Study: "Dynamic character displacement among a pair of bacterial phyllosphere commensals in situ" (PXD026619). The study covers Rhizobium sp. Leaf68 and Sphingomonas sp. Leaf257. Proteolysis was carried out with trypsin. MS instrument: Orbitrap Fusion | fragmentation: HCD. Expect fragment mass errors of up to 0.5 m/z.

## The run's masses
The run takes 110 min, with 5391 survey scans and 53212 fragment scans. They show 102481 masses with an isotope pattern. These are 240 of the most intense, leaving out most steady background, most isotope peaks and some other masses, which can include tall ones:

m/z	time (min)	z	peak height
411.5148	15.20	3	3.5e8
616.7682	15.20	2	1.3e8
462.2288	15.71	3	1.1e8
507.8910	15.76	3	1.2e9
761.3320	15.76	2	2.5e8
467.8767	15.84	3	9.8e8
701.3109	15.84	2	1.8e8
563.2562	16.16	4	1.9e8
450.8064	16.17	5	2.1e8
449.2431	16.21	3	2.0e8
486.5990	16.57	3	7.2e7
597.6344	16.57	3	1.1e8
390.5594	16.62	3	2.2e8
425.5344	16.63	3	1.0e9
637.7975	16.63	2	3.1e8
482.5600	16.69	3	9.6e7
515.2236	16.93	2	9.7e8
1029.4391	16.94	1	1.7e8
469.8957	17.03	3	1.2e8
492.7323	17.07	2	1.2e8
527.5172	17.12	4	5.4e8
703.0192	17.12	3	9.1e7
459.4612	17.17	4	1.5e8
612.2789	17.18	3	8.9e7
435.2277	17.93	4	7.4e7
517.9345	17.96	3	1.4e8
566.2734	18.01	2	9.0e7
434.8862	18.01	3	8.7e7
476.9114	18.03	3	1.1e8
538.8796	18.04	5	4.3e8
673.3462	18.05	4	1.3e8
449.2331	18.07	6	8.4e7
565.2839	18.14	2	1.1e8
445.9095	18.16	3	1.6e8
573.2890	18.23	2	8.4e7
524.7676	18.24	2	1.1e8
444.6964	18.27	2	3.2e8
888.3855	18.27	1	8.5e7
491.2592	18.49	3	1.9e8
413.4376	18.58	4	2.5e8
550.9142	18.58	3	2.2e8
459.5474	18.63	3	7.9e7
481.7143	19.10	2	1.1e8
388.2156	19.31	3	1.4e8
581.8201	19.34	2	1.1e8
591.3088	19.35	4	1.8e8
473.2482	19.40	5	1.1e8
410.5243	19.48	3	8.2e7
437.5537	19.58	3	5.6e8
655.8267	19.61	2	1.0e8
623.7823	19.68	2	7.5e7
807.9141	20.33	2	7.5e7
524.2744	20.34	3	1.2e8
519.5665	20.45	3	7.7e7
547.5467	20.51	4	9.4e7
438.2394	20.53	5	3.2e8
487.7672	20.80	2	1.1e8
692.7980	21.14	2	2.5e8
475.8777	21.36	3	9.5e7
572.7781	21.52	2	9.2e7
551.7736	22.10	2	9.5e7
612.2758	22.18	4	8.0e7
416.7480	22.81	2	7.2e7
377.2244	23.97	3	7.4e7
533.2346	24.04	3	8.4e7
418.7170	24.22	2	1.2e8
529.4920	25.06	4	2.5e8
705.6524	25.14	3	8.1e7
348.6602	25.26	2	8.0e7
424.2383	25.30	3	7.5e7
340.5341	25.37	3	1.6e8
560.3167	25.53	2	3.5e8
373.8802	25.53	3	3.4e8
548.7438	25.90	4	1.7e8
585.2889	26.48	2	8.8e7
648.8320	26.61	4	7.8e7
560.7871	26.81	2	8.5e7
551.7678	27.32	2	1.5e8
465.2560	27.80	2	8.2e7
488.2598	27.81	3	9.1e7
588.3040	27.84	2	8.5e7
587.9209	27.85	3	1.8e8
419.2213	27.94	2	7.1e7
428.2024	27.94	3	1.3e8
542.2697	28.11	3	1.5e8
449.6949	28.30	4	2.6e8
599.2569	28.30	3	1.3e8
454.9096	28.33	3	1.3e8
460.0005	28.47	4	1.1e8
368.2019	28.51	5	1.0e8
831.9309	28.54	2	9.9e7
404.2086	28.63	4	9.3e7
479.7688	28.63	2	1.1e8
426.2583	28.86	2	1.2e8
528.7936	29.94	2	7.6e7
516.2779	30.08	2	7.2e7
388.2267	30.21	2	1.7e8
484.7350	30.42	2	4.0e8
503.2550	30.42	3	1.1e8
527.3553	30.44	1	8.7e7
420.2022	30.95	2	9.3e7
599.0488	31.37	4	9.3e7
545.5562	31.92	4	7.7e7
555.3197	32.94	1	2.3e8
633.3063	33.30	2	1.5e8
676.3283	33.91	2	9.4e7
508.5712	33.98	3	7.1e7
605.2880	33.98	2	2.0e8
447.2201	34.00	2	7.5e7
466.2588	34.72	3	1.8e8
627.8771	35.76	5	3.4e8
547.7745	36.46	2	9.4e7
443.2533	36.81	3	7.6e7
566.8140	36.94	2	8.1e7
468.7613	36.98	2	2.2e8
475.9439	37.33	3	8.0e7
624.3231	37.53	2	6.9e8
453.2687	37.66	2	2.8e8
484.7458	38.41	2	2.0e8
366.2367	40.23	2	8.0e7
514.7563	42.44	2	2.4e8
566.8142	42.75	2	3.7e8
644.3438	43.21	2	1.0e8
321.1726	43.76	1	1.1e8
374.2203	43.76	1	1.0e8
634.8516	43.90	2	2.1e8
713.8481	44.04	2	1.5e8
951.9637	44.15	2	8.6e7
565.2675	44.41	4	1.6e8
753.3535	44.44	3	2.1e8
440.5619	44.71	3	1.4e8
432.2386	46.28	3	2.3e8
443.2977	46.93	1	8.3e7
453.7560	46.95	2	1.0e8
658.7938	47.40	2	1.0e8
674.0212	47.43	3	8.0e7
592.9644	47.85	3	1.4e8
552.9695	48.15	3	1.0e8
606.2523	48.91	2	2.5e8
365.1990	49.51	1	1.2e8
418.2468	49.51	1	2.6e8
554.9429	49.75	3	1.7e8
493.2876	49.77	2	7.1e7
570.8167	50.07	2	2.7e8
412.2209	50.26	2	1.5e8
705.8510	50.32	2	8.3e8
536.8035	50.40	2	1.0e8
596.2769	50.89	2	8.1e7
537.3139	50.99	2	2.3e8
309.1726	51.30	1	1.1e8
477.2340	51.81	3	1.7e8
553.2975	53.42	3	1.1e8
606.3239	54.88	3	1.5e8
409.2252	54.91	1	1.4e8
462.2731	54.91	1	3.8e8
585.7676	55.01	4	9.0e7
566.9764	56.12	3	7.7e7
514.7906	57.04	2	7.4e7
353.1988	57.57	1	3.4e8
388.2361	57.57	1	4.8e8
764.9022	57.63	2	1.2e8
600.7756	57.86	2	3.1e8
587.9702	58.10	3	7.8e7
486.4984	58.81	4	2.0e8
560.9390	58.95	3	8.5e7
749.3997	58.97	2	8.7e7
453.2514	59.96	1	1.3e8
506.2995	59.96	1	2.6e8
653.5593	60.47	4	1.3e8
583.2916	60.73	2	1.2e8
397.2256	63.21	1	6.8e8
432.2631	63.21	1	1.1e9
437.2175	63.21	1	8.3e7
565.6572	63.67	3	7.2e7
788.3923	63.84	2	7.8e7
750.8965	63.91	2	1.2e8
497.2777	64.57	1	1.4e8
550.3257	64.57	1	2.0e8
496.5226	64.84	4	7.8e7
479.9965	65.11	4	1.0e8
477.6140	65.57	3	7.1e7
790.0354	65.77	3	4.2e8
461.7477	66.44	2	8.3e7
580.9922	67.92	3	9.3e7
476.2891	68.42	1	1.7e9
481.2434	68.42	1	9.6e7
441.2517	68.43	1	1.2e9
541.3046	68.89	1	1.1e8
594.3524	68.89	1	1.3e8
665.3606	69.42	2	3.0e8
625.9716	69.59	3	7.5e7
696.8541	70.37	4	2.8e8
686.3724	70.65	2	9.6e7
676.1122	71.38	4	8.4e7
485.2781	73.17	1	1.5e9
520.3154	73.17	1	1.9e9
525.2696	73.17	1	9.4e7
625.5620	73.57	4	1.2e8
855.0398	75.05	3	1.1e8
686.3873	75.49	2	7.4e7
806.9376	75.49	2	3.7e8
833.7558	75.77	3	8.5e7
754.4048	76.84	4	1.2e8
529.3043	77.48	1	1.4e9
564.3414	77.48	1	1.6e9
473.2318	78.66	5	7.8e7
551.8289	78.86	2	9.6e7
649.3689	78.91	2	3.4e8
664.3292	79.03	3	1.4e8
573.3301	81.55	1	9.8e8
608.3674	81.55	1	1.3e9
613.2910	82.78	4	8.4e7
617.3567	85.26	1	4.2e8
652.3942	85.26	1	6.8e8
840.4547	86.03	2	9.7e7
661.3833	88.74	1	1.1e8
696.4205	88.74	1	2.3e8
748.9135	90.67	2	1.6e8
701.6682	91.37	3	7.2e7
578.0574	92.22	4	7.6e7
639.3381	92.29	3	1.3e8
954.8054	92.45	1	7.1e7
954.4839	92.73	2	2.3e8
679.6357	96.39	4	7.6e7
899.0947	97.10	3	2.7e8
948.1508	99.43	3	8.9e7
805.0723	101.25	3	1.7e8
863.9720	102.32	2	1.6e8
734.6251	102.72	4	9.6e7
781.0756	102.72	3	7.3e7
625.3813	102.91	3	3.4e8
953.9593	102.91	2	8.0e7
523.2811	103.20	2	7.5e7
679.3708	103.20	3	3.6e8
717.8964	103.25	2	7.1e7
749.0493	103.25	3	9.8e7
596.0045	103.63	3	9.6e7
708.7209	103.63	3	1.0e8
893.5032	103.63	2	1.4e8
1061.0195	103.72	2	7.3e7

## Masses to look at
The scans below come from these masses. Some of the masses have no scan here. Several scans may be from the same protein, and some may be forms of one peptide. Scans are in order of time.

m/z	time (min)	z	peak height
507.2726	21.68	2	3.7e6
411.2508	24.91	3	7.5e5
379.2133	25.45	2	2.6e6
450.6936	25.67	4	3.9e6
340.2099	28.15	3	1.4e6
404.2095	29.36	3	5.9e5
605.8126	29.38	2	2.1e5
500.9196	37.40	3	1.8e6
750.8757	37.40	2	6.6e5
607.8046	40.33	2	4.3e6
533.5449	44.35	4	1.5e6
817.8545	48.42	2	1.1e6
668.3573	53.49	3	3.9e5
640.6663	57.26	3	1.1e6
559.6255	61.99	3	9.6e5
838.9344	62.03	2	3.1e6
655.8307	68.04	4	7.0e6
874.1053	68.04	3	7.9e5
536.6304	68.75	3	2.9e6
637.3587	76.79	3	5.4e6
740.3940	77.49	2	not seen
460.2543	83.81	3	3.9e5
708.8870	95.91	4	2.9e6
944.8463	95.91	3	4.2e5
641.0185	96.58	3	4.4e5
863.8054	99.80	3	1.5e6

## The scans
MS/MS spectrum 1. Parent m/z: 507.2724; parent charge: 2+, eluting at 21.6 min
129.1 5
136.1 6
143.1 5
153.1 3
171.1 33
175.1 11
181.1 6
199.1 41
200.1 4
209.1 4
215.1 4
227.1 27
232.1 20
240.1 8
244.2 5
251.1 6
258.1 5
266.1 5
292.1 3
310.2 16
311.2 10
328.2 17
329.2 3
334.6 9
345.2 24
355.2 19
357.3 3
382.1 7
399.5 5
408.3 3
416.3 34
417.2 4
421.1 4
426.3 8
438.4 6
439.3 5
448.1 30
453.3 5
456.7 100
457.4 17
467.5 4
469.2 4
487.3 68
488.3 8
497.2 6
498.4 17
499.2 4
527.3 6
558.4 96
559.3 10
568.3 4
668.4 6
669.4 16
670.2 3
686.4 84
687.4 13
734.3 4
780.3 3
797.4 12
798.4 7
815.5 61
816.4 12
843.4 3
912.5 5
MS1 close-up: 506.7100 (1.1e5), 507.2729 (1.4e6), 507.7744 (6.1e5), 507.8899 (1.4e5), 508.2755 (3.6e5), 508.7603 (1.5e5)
Call: TPEQAAAIGR (very strong, 99%)
What each peak is: y9(2+) at 456.7; y6 at 558.4; y7 at 686.4; y5 at 487.3; y8 at 815.5; b2 at 199.1; y4 at 416.3; a2 at 171.1; y3 at 345.2; y2 at 232.1; precursor-H2O(2+) at 498.4; b3 at 328.2; b7 at 669.4; b3-H2O at 310.2; y7 M+1 at 687.4; y8 M+1 at 816.4; y8-H2O at 797.4; y1 at 175.1; y6 M+1 at 559.3; y5 M+1 at 488.3; y7-H2O at 668.4; b4-H2O at 438.4; b2-H2O at 181.1; b5 at 527.3; y9 at 912.5; y5(2+) at 244.2; y4 M+1 at 417.2; y2-NH3 at 215.1; y8(2+) at 408.3; b7 M+1 at 670.2

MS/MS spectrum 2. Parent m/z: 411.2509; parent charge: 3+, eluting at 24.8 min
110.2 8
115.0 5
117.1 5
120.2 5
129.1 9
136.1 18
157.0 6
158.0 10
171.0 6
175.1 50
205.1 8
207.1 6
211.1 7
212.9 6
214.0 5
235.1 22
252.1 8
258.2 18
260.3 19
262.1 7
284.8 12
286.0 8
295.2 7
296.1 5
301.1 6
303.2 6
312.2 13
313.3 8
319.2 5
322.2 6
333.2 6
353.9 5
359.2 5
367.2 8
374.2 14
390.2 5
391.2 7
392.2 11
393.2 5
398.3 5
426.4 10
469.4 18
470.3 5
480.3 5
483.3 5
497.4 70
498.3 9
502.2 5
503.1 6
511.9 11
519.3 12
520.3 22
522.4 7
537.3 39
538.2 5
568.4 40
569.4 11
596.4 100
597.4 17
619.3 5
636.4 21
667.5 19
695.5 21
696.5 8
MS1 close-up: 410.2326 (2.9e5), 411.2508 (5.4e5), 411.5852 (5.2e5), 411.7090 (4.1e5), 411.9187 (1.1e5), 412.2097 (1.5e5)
Call: GRVIAVVQPHR (very strong, 98%)
What each peak is: b6 at 596.4; b5 at 497.4; y1 at 175.1; y4 at 537.3; y4-NH3 or b10-H2O(2+) at 520.3; b7 at 695.5; y5 at 636.4; b6 M+1 at 597.4; y2 at 312.2; y4-H2O at 519.3; y3-NH3 at 392.2; b4 at 426.4; b5 M+1 at 498.3; b7 M+1 at 696.5; immonium H at 110.2; y3-H2O at 391.2; y4 M+1 at 538.2

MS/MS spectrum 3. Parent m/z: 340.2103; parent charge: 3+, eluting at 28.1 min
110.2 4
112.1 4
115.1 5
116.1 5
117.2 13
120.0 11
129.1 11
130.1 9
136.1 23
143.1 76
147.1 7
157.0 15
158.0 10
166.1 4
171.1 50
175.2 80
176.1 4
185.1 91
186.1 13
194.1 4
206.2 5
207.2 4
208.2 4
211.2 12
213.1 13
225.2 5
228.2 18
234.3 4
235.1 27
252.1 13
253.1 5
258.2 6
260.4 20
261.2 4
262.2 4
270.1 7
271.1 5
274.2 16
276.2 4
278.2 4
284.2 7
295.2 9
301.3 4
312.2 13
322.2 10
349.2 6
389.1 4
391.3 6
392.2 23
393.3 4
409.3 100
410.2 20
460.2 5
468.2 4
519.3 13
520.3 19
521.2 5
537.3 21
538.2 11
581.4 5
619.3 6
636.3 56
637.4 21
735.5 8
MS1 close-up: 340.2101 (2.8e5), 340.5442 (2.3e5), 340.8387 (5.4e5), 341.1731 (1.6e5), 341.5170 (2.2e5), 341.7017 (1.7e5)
Against scan 2, this peptide measures about 213.12 Da lighter. The peaks in common include scan 2's y1, y2, y4 and y5. Moved by the same mass: that scan's b5 to 284.2 (b3 here).
Call: VIAVVQPHR (very strong, 99%)
What each peak is: y3 at 409.3; a2 at 185.1; y1 at 175.2; y5 at 636.3; y3-NH3 at 392.2; y4 at 537.3; y5 M+1 at 637.4; y3 M+1 at 410.2; y4-NH3 at 520.3; y2 at 312.2; b2 or y5(3+) at 213.1; y2-NH3 at 295.2; y6 at 735.5; b3 at 284.2; y3-H2O at 391.3; y5-NH3 at 619.3; y4-NH3 M+1 at 521.2; y8(2+) at 460.2; immonium H at 110.2; y3-NH3 M+1 at 393.3

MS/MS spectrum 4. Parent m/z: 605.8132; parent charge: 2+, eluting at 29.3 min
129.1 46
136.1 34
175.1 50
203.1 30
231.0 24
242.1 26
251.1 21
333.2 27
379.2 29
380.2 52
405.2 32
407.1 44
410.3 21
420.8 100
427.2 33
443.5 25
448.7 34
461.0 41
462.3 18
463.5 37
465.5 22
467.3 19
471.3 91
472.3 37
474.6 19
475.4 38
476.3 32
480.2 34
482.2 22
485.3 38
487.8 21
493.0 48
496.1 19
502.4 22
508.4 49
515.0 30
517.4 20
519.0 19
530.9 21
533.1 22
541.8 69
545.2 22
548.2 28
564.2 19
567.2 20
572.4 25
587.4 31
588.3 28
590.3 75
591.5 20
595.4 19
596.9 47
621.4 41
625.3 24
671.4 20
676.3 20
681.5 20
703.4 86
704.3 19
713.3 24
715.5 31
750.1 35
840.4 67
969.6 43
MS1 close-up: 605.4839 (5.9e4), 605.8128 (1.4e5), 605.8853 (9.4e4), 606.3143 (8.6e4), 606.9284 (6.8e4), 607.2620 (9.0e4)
Call: GALEHLEQTGR (very strong, 99%)
What each peak is: y7(2+) at 420.8; y6 at 703.4; y5 at 590.3; y9(2+) at 541.8; y7 at 840.4; y1 at 175.1; b5 at 508.4; precursor-H2O(2+) at 596.9; b2 at 129.1; y8 at 969.6; b6 at 621.4; y8(2+) at 485.3; y3 at 333.2; b3 at 242.1; y5 M+1 at 591.5; y6 M+1 at 704.3

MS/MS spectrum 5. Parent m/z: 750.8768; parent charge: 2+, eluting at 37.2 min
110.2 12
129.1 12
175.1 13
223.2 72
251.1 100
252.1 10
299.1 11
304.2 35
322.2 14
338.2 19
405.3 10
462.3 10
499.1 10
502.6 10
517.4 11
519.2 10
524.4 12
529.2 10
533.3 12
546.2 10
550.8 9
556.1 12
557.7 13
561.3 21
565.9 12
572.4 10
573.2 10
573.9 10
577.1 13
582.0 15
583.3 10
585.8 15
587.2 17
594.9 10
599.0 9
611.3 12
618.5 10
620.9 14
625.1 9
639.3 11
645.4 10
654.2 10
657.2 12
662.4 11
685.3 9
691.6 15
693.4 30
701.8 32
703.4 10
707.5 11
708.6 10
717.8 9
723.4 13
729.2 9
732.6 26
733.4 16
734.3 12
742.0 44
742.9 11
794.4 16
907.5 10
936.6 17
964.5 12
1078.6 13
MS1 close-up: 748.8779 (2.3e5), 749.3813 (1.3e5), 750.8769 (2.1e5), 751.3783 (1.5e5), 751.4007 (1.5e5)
Call: HLATNGLTPEEYR (very strong, 99%)
What each peak is: b2 at 251.1; a2 at 223.2; precursor-H2O(2+) at 742.0; b3-H2O at 304.2; y5 at 693.4; y2 at 338.2; y6 at 794.4; b3 at 322.2; y1 at 175.1; y9 at 1078.6; y8 at 964.5; b7 at 707.5; b4-H2O at 405.3; y7 at 907.5; b5-H2O at 519.2

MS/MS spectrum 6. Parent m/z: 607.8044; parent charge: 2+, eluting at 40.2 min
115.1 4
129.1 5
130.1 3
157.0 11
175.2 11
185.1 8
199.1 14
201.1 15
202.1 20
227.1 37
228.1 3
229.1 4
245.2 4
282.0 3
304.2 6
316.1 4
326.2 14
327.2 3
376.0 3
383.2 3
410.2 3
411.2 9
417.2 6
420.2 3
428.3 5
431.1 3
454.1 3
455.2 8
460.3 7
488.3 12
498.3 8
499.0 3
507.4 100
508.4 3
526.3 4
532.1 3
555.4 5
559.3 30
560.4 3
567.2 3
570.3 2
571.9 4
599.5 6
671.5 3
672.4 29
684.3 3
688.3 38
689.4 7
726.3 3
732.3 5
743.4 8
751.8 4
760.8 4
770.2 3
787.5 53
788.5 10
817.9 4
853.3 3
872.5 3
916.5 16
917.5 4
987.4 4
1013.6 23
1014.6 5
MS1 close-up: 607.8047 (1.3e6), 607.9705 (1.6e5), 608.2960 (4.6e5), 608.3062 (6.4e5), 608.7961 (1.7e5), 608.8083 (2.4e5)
Call: SNPEVEAALER (very strong, 99%)
What each peak is: y9(2+) at 507.4; y7 at 787.5; y6 at 688.3; y5 at 559.3; y9 at 1013.6; b2 at 202.1; y8 at 916.5; y4 at 488.3; y1-H2O at 157.0; y1 at 175.2; y7 M+1 at 788.5; b4-NH3 at 411.2; b2-NH3 at 185.1; y6 M+1 at 689.4; y3 at 417.2; y2 at 304.2; y9 M+1 at 1014.6; b4 at 428.3; y8 M+1 at 917.5; y5 M+1 at 560.4; b3-NH3 at 282.0; b4-H2O at 410.2

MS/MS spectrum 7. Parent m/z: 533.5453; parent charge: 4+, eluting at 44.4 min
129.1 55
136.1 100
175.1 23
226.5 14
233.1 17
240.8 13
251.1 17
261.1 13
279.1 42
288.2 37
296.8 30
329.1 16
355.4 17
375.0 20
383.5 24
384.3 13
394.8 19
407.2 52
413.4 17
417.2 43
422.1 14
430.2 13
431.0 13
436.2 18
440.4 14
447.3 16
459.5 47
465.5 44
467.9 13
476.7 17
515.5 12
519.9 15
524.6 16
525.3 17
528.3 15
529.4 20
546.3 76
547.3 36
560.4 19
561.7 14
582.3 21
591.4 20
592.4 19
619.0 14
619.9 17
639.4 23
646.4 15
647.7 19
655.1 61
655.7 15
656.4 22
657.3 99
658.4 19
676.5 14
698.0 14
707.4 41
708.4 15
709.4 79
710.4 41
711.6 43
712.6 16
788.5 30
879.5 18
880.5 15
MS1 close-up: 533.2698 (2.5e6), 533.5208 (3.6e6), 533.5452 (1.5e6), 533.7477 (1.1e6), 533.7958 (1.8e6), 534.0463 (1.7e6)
Call: KSLASKDHIISMIDGKPYK (weak, 50%) or KSLASKDHILSMIDGKPYK (weak, 50%)
What each peak is (best match): immonium Y at 136.1; y1-H2O at 129.1; y3 at 407.2; y6 at 707.4; y5(2+) at 296.8; b12(2+) at 656.4; b3 at 329.1; y9(2+) at 519.9; y6 M+1 at 708.4

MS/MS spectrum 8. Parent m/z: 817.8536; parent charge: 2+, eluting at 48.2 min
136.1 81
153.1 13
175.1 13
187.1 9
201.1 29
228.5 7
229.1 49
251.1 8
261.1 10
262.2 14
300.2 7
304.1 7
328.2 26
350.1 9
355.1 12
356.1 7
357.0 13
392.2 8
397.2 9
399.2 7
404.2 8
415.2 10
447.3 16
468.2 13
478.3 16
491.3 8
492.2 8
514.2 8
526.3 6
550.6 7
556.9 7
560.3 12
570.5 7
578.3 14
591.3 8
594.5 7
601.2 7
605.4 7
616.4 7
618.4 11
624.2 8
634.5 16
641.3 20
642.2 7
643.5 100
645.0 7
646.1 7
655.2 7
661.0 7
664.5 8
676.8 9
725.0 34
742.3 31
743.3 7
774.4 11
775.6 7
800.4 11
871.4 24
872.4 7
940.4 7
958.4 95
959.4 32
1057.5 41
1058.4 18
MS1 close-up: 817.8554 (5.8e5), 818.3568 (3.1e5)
Call: ADYPMVSETYSESR (very strong, 99%)
What each peak is: y11(2+) at 643.5; y8 at 958.4; immonium Y at 136.1; y9 at 1057.5; y12(2+) at 725.0; y8 M+1 at 959.4; y6 at 742.3; y7 at 871.4; y5 at 641.3; y9 M+1 at 1058.4; y11-H2O(2+) at 634.5; y4 at 478.3; b4 at 447.3; y2 at 262.2; b5 at 578.3; y1 at 175.1; b5-H2O at 560.3; b3 at 350.1; b2 at 187.1; y5 M+1 at 642.2; y7 M+1 at 872.4; y6 M+1 at 743.3; y8-H2O at 940.4

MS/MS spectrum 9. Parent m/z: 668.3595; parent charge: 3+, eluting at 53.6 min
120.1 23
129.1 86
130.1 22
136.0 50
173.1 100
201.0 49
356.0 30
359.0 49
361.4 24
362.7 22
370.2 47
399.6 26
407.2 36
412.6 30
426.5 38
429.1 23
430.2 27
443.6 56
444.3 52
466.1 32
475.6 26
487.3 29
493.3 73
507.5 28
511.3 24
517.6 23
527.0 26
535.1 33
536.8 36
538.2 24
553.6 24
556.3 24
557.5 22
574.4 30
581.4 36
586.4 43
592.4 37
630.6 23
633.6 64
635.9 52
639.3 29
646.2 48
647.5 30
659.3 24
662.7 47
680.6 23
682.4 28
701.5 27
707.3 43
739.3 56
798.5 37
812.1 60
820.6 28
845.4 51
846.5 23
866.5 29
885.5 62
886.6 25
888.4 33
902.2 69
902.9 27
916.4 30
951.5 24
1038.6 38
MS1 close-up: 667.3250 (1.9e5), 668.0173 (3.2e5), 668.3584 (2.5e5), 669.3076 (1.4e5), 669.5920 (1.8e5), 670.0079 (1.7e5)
Call: SLASKDHIISMIDGKPYK (weak, 50%) or SLASKDHILSMIDGKPYK (weak, 50%)
What each peak is (best match): a2 at 173.1; y1-H2O at 129.1; y16(2+) at 902.2; b7 at 739.3; immonium Y at 136.0; b4 at 359.0; b2 at 201.0; b7(2+) at 370.2; precursor-H2O(3+) at 662.7; y6 at 707.3; y9 at 1038.6; y5 or b11(2+) at 592.4; y3 at 407.2; y4 at 535.1; y5-H2O at 574.4; y15(2+) at 866.5; b5 at 487.3; y7 at 820.6; y12(2+) at 701.5; b10(2+) at 527.0; y8 at 951.5

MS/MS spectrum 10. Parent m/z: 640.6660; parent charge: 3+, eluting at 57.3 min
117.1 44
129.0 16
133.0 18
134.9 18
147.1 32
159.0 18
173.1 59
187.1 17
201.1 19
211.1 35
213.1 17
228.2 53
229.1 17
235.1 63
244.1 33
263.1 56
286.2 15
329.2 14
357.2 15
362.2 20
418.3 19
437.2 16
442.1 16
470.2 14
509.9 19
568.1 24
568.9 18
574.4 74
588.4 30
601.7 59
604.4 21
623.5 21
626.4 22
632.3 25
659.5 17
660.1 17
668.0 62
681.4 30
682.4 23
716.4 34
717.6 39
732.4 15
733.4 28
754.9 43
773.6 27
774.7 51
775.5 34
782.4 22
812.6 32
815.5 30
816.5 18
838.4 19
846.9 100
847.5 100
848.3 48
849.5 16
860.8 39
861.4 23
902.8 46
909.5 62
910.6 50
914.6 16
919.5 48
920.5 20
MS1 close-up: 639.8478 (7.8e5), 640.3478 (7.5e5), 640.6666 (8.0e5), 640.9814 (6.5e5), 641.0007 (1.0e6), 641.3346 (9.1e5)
Call: VQGSDVAEGYVVQGLRDK (very strong, 99%)
What each peak is: y16(2+) at 846.9; y12(2+) at 668.0; b2 at 228.2; y13(2+) at 717.6; y6 at 716.4; y1 at 147.1; y7 at 815.5; y5 at 588.4; y11(2+) at 632.3; y10(2+) at 568.1; y3 at 418.3; y7 M+1 at 816.5; y8 at 914.6; y1-H2O at 129.0; b5-NH3 at 470.2

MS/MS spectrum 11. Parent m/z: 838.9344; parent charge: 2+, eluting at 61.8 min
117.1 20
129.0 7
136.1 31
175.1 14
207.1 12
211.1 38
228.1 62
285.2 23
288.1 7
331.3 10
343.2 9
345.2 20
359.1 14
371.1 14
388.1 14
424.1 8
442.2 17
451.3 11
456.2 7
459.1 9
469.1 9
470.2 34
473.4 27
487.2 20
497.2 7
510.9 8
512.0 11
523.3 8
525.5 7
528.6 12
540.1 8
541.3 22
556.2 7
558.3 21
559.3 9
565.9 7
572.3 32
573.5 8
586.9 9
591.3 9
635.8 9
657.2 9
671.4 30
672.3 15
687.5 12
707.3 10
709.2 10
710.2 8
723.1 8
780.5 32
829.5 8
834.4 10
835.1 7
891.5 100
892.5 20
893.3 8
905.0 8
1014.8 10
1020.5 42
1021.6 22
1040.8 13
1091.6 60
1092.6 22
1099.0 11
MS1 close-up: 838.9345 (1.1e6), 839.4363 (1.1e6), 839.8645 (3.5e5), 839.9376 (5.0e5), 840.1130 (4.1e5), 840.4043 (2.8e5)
Against scan 10, this peptide measures about 243.12 Da lighter. Recurring here: that scan's b2. Moved by the same mass: scan 10's y3 to 175.1 (y1 here), y5 to 345.2 (y3 here), y6 to 473.4 (y4 here), y7 to 572.3 (y5 here), y8 to 671.4 (y6 here).
Call: VQGSDVAEGYVVQGLR (very strong, 99%)
What each peak is: y8 at 891.5; b2 at 228.1; y10 at 1091.6; y9 at 1020.5; b2-NH3 at 211.1; b5-NH3 at 470.2; y15-H2O(2+) at 780.5; y5 at 572.3; immonium Y at 136.1; y6 at 671.4; y4 at 473.4; b3 at 285.2; y10 M+1 at 1092.6; y9 M+1 at 1021.6; a6 at 558.3; b5 at 487.2; y8 M+1 at 892.5; y3 at 345.2; y6 M+1 at 672.3; y1 at 175.1; y7 at 834.4; b7 at 657.2; b5-H2O at 469.1; a5 at 459.1; y9(2+) at 510.9; y2 at 288.1; y4-NH3 at 456.2

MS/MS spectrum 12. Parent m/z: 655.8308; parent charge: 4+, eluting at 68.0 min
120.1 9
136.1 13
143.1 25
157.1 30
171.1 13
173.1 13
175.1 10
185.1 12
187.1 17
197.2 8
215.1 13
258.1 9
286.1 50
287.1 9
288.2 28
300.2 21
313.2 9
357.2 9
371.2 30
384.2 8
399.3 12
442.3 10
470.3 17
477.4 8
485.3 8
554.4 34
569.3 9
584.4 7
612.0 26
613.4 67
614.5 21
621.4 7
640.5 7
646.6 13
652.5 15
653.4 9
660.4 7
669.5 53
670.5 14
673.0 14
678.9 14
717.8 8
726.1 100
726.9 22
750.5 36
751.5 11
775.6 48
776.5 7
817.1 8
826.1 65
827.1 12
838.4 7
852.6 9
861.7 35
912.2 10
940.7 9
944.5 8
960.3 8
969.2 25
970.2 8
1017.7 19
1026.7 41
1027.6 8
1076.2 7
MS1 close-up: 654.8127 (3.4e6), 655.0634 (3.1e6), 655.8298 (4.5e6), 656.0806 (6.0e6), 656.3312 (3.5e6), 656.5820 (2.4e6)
Call: VGEIAVDGGTATVIDDYGHHPVEIR (very strong, 99%)
What each peak is: y12(2+) at 726.1; y5 at 613.4; y14(2+) at 826.1; y11(2+) at 669.5; b3 at 286.1; y13(2+) at 775.6; y19(2+) at 1026.7; y6 at 750.5; y15(2+) at 861.7; y9(2+) at 554.4; a4 or b8(2+) at 371.2; b2 at 157.1; y2 at 288.2; y10(2+) at 612.0; y18(2+) at 969.2; y5 M+1 at 614.5; b5 at 470.3; immonium Y at 136.1; y18(3+) at 646.6; b4 at 399.3; y6 M+1 at 751.5; y16(2+) at 912.2; y1 at 175.1; a5 at 442.3; b6 at 569.3; y17(2+) at 940.7; a3 at 258.1; y15-H2O(2+) at 852.6; y8 at 944.5; y14-H2O(2+) at 817.1; y20(2+) at 1076.2

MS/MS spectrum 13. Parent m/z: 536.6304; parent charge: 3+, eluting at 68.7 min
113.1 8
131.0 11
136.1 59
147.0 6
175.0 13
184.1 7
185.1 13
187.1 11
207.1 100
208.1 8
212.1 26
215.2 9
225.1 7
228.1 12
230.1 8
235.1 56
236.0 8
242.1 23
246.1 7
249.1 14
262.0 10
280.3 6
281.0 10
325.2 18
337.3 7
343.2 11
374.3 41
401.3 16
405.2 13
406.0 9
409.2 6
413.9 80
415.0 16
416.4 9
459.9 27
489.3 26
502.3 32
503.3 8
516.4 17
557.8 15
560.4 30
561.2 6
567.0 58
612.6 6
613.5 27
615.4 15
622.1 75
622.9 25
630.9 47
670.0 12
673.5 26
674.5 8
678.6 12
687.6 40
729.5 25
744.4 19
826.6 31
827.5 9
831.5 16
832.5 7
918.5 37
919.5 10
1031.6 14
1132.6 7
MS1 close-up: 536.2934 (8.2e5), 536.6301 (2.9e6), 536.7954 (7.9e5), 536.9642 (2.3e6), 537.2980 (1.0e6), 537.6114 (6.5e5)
Call: AYIQTLSSALADARK (very strong, 99%)
What each peak is: a2 at 207.1; immonium Y at 136.1; y11(2+) at 567.0; b2 at 235.1; y12(2+) at 630.9; y3 at 374.3; y13(2+) at 687.6; y9 at 918.5; y5 at 560.4; y9(2+) at 459.9; y4 at 489.3; y6 at 673.5; y7 at 744.4; y10(2+) at 516.4; y8 at 831.5; y11-H2O(2+) at 557.8; y7(3+) at 249.1; y10 at 1031.6; y13-H2O(2+) at 678.6; y9 M+1 at 919.5; y8(2+) at 416.4; y6 M+1 at 674.5; y11 at 1132.6; y6(2+) at 337.3; y8 M+1 at 832.5; y5 M+1 at 561.2; y1 at 147.0

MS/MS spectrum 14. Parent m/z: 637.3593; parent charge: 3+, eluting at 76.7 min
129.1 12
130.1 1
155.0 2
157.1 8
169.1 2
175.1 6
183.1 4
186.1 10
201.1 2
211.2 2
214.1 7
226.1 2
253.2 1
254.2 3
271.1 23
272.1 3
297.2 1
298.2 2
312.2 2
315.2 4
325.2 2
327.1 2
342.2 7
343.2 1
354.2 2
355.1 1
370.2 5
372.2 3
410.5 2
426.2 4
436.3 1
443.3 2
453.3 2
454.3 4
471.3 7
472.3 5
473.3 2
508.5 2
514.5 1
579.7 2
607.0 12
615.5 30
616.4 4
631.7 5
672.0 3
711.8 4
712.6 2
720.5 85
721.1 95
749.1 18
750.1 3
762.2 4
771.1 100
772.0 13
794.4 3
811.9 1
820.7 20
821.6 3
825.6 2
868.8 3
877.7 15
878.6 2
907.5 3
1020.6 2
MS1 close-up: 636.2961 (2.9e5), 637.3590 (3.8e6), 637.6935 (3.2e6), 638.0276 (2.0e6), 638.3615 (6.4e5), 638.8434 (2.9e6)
Call: GVNVTPIPGGNRFEAIIR (very strong, 99%)
What each peak is: y14(2+) at 771.1; y13(2+) at 720.5; y11(2+) at 615.5; b3 at 271.1; y15(2+) at 820.7; y16(2+) at 877.7; a2 at 129.1; b2 at 157.1; a4 at 342.2; b5 at 471.3; y1 at 175.1; b4 at 370.2; y12(2+) at 672.0; b3-NH3 at 254.2; a5 at 443.3

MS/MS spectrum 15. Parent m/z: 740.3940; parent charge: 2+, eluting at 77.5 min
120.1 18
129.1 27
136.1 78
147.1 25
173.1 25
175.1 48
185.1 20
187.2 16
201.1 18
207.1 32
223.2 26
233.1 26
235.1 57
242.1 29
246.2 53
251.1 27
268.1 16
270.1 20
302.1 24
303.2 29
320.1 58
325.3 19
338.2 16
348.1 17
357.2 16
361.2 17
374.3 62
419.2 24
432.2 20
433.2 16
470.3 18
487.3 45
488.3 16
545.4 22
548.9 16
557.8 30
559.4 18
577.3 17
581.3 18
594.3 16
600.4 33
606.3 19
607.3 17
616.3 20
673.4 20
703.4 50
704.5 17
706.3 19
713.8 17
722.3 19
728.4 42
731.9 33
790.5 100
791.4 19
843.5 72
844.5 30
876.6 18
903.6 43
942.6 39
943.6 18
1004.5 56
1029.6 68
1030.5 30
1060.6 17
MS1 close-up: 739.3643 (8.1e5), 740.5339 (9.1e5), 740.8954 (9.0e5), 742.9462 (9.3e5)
Against scan 13, this peptide measures about 128.10 Da lighter. The peaks in common include that scan's b2. Moved by the same mass: that scan's y3 to 246.2 (y2 here), y4 to 361.2 (y3 here), y5 to 432.2 (y4 here), y6 to 545.4 (y5 here), y7 to 616.3 (y6 here).
Call: AYIQTLSSALADAR (very strong, 99%)
What each peak is: y8 at 790.5; immonium Y at 136.1; a3 at 320.1; b2 at 235.1; y10 at 1004.5; y2 at 246.2; y7 at 703.4; y1 at 175.1; y9 at 903.6; a2 at 207.1; y5 at 545.4; y4 at 432.2; y6 at 616.3; b6-NH3 at 673.4; y8 M+1 at 791.4; b5-H2O at 559.4; y7 M+1 at 704.5; b5 at 577.3; b3 at 348.1; y3 at 361.2

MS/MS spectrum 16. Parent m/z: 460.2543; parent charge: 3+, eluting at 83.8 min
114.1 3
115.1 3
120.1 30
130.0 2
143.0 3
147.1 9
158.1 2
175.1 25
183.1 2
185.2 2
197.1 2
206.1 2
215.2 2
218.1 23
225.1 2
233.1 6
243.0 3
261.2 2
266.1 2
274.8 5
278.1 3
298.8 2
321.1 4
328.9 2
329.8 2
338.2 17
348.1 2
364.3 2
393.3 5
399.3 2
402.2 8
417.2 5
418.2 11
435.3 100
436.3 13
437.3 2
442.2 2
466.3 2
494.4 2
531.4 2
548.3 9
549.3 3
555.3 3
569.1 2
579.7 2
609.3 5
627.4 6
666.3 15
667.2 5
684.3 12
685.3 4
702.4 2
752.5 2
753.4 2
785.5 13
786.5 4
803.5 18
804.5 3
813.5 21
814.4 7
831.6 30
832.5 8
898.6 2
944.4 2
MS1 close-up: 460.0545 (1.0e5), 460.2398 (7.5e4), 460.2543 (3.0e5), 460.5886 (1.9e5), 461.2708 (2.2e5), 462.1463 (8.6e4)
Call: ELRLDGFLPYR (very strong, 99%)
What each peak is: y3 at 435.3; immonium F at 120.1; b7 at 831.6; y1 at 175.1; y3(2+) at 218.1; b7-H2O at 813.5; y2 at 338.2; b6-H2O at 666.3; y3 M+1 at 436.3; b6 at 684.3; y3-NH3 at 418.2; y4 at 548.3; b7 M+1 at 832.5; b5 at 627.4; b5-H2O at 609.3; b6-H2O M+1 at 667.2; y4(2+) at 274.8; y2-NH3 at 321.1; b6 M+1 at 685.3; b2 at 243.0; y4 M+1 at 549.3; b3 at 399.3; b8 at 944.4; b4-H2O at 494.4; y6 at 752.5

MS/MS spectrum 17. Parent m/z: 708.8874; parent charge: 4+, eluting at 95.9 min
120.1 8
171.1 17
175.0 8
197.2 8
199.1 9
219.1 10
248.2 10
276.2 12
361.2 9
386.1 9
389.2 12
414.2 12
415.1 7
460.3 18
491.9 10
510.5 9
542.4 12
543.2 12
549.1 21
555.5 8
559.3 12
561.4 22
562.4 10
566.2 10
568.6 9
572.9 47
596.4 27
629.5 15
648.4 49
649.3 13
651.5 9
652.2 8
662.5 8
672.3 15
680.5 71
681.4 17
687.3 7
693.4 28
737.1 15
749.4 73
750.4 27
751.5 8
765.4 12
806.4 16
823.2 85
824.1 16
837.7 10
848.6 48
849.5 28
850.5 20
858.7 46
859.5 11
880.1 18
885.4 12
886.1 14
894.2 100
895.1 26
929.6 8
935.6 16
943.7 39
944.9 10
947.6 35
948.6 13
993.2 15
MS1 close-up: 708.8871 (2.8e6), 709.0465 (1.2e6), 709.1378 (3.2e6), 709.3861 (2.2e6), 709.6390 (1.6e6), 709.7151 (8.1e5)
Call: DKGIPVAIGHAADNLGDAAVVVTSTAITR (very strong, 99%)
What each peak is: b19(2+) at 894.2; b17(2+) at 823.2; y7 at 749.4; b14(2+) at 680.5; y6 at 648.4; y8 at 848.6; b18(3+) at 572.9; b18(2+) at 858.7; b20(2+) at 943.7; y9 at 947.6; y8 M+1 at 849.5; y7 M+1 at 750.4; y5 at 561.4; y4 at 460.3; b21(2+) at 993.2; b15(2+) at 737.1; y9 M+1 at 948.6; y6 M+1 at 649.3; y2 at 276.2; b16(2+) at 765.4; y5 M+1 at 562.4; y13(2+) at 652.2; y1 at 175.0; y9-H2O at 929.6

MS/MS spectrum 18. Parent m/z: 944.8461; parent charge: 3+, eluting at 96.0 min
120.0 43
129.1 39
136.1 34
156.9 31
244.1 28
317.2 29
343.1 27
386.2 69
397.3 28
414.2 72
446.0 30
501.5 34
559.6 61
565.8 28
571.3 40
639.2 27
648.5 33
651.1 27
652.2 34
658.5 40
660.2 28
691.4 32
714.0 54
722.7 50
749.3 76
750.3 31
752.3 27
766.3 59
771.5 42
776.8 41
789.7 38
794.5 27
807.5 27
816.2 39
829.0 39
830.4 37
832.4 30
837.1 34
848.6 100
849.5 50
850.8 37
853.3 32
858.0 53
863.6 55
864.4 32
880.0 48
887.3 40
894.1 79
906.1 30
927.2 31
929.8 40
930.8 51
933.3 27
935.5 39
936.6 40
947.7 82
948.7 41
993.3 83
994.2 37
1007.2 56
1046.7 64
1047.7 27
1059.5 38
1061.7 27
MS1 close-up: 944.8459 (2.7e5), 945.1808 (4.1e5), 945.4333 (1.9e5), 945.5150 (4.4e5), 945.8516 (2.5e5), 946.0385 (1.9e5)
Same neutral mass as scan 17, at another charge and at about the same time. Recurring here: scan 17's b19(2+), b21(2+), y6, y7, y8 and y9.
Call: DKGIPVAIGHAADNLGDAAVVVTSTAITR (strong, 90%)
What each peak is: y8 at 848.6; b21(2+) at 993.3; y9 at 947.7; b19(2+) at 894.1; y7 at 749.3; b4 at 414.2; y10 at 1046.7; y8 M+1 at 849.5; y9 M+1 at 948.7; b11 at 1059.5; y6 at 648.5; y7 M+1 at 750.3; b4-NH3 at 397.3; b12(2+) at 565.8; b2 at 244.1; b8 or y16(2+) at 794.5; y25(3+) at 807.5; y10 M+1 at 1047.7

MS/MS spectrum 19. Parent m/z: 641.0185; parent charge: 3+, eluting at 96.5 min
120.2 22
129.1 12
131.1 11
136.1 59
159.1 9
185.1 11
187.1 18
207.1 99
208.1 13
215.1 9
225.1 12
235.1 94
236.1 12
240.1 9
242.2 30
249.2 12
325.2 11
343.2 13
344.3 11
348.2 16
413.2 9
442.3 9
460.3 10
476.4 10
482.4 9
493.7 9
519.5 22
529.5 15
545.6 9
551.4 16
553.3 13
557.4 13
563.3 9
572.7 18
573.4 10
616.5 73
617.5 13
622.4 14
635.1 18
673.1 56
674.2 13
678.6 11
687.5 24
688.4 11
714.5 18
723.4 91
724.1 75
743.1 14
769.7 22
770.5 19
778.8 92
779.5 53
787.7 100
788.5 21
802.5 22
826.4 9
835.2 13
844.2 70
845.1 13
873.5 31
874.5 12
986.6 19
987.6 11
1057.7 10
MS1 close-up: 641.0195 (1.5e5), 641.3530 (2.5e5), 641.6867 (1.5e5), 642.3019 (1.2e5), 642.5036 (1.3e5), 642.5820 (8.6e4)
Relative to scan 13, the neutral mass is about 313.16 Da heavier. The peaks in common include that scan's b2. Moved by the same mass: that scan's y1 to 460.3 (y4 here), y3 to 687.5 (y6 here), y4 to 802.5 (y7 here), y5 to 873.5 (y8 here), y6 to 986.6 (y9 here).
Call: AYIQTLSSALADARKELA (very strong, 99%)
What each peak is: y15(2+) at 787.7; a2 at 207.1; b2 at 235.1; y14(2+) at 723.4; y12(2+) or y5 at 616.5; y16(2+) at 844.2; immonium Y at 136.1; y13(2+) at 673.1; y8 at 873.5; y6 at 687.5; y7 at 802.5; y9 at 986.6; precursor-H2O(3+) at 635.1; b3 at 348.2; b11-H2O(2+) at 551.4; y10(2+) at 529.5; y8 M+1 at 874.5; y9 M+1 at 987.6; y6 M+1 at 688.4; y2-H2O at 185.1; y4 at 460.3; y10 at 1057.7; b4 at 476.4; y9(2+) at 493.7; y4-H2O at 442.3

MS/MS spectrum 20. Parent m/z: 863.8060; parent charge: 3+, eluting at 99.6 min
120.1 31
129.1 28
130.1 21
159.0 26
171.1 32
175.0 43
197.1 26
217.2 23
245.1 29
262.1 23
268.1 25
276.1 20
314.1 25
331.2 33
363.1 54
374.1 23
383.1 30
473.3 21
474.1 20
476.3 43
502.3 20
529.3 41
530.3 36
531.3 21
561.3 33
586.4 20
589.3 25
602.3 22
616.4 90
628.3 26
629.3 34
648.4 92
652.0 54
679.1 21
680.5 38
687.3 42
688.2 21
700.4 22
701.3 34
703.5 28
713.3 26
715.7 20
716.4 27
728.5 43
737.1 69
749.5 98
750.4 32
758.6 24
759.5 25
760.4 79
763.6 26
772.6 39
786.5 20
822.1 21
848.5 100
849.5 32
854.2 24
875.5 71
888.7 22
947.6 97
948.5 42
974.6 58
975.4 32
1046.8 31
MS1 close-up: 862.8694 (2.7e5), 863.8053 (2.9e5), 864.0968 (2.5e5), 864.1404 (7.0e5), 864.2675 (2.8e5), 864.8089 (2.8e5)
Relative to scan 18, the neutral mass is about 243.12 Da lighter. The peaks in common include that scan's y6, y7, y8, y9 and y10. Moved by the same mass, divided by the ion's charge: that scan's b4 to 171.1 (b2 here), b19(2+) to 772.6 (b17(2+) here).
Call: GIPVAIGHAADNLGDAAVVVTSTAITR (very strong, 99%)
What each peak is: y8 at 848.5; y7 at 749.5; y9 at 947.6; y6 at 648.4; b16(2+) at 737.1; y1 at 175.0; y9 M+1 at 948.5; b17(2+) at 772.6; b15(2+) at 701.3; y5 at 561.3; b2 at 171.1; y8 M+1 at 849.5; y7 M+1 at 750.4; y10 at 1046.8; b17-H2O(2+) at 763.6; b3 at 268.1; b18(2+) at 822.1; y2 at 276.1

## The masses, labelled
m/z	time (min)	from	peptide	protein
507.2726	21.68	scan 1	TPEQAAAIGR	trpA
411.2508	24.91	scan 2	GRVIAVVQPHR	murC
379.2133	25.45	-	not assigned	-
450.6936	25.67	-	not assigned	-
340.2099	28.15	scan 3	VIAVVQPHR	murC
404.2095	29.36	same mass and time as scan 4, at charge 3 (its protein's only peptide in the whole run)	GALEHLEQTGR	ParB/RepB/Spo0J family partition protein (A0ABU5LTB5) (rests on one peptide)
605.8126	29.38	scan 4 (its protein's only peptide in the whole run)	GALEHLEQTGR	ParB/RepB/Spo0J family partition protein (A0ABU5LTB5) (rests on one peptide)
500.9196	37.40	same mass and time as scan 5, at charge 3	HLATNGLTPEEYR	MucR family transcriptional regulator (A0A7Y7UTH1)
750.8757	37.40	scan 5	HLATNGLTPEEYR	MucR family transcriptional regulator (A0A7Y7UTH1)
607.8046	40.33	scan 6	SNPEVEAALER	murC
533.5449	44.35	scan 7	KSLASKDHIISMIDGKPYK (I or L uncertain)	MucR family transcriptional regulator (A0A7Y7UTH1)
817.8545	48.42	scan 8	ADYPMVSETYSESR	MucR family transcriptional regulator (A0A7Y7UTH1)
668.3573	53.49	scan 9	SLASKDHIISMIDGKPYK (I or L uncertain)	MucR family transcriptional regulator (A0A7Y7UTH1)
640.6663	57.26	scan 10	VQGSDVAEGYVVQGLRDK	murC
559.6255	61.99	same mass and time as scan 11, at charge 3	VQGSDVAEGYVVQGLR	murC
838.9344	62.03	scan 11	VQGSDVAEGYVVQGLR	murC
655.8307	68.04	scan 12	VGEIAVDGGTATVIDDYGHHPVEIR	murC
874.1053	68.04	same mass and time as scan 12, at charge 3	VGEIAVDGGTATVIDDYGHHPVEIR	murC
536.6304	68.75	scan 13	AYIQTLSSALADARK	trpA
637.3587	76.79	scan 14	GVNVTPIPGGNRFEAIIR	murC
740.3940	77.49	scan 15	AYIQTLSSALADAR	trpA
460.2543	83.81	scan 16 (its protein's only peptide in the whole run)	ELRLDGFLPYR	MarR family transcriptional regulator (A0ABU5LKN0) (rests on one peptide)
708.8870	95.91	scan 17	DKGIPVAIGHAADNLGDAAVVVTSTAITR	murC
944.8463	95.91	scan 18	DKGIPVAIGHAADNLGDAAVVVTSTAITR	murC
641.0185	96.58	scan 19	AYIQTLSSALADARKELA	trpA
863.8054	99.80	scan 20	GIPVAIGHAADNLGDAAVVVTSTAITR	murC

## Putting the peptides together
- Scans 1, 13, 15 and 19: 4 peptides of Tryptophan synthase alpha chain (trpA, A0ABU5LKX1, Sphingomonas sanguinis). These scans cover residues 216-225 and 253-270 of its 270 residues.
- Scans 2, 3, 6, 10, 11, 12, 14, 17, 18 and 20: 9 peptides of UDP-N-acetylmuramate--L-alanine ligase (murC, A0ABU5LRW0, Sphingomonas sanguinis). These scans cover residues 35-90, 249-266, 325-349 and 361-371 of its 471 residues.
- Scans 5, 7, 8 and 9: 4 peptides of MucR family transcriptional regulator (HKX05_19785, A0A7Y7UTH1, Sphingomonas sanguinis). These scans cover residues 75-93, 98-110 and 117-130 of its 170 residues.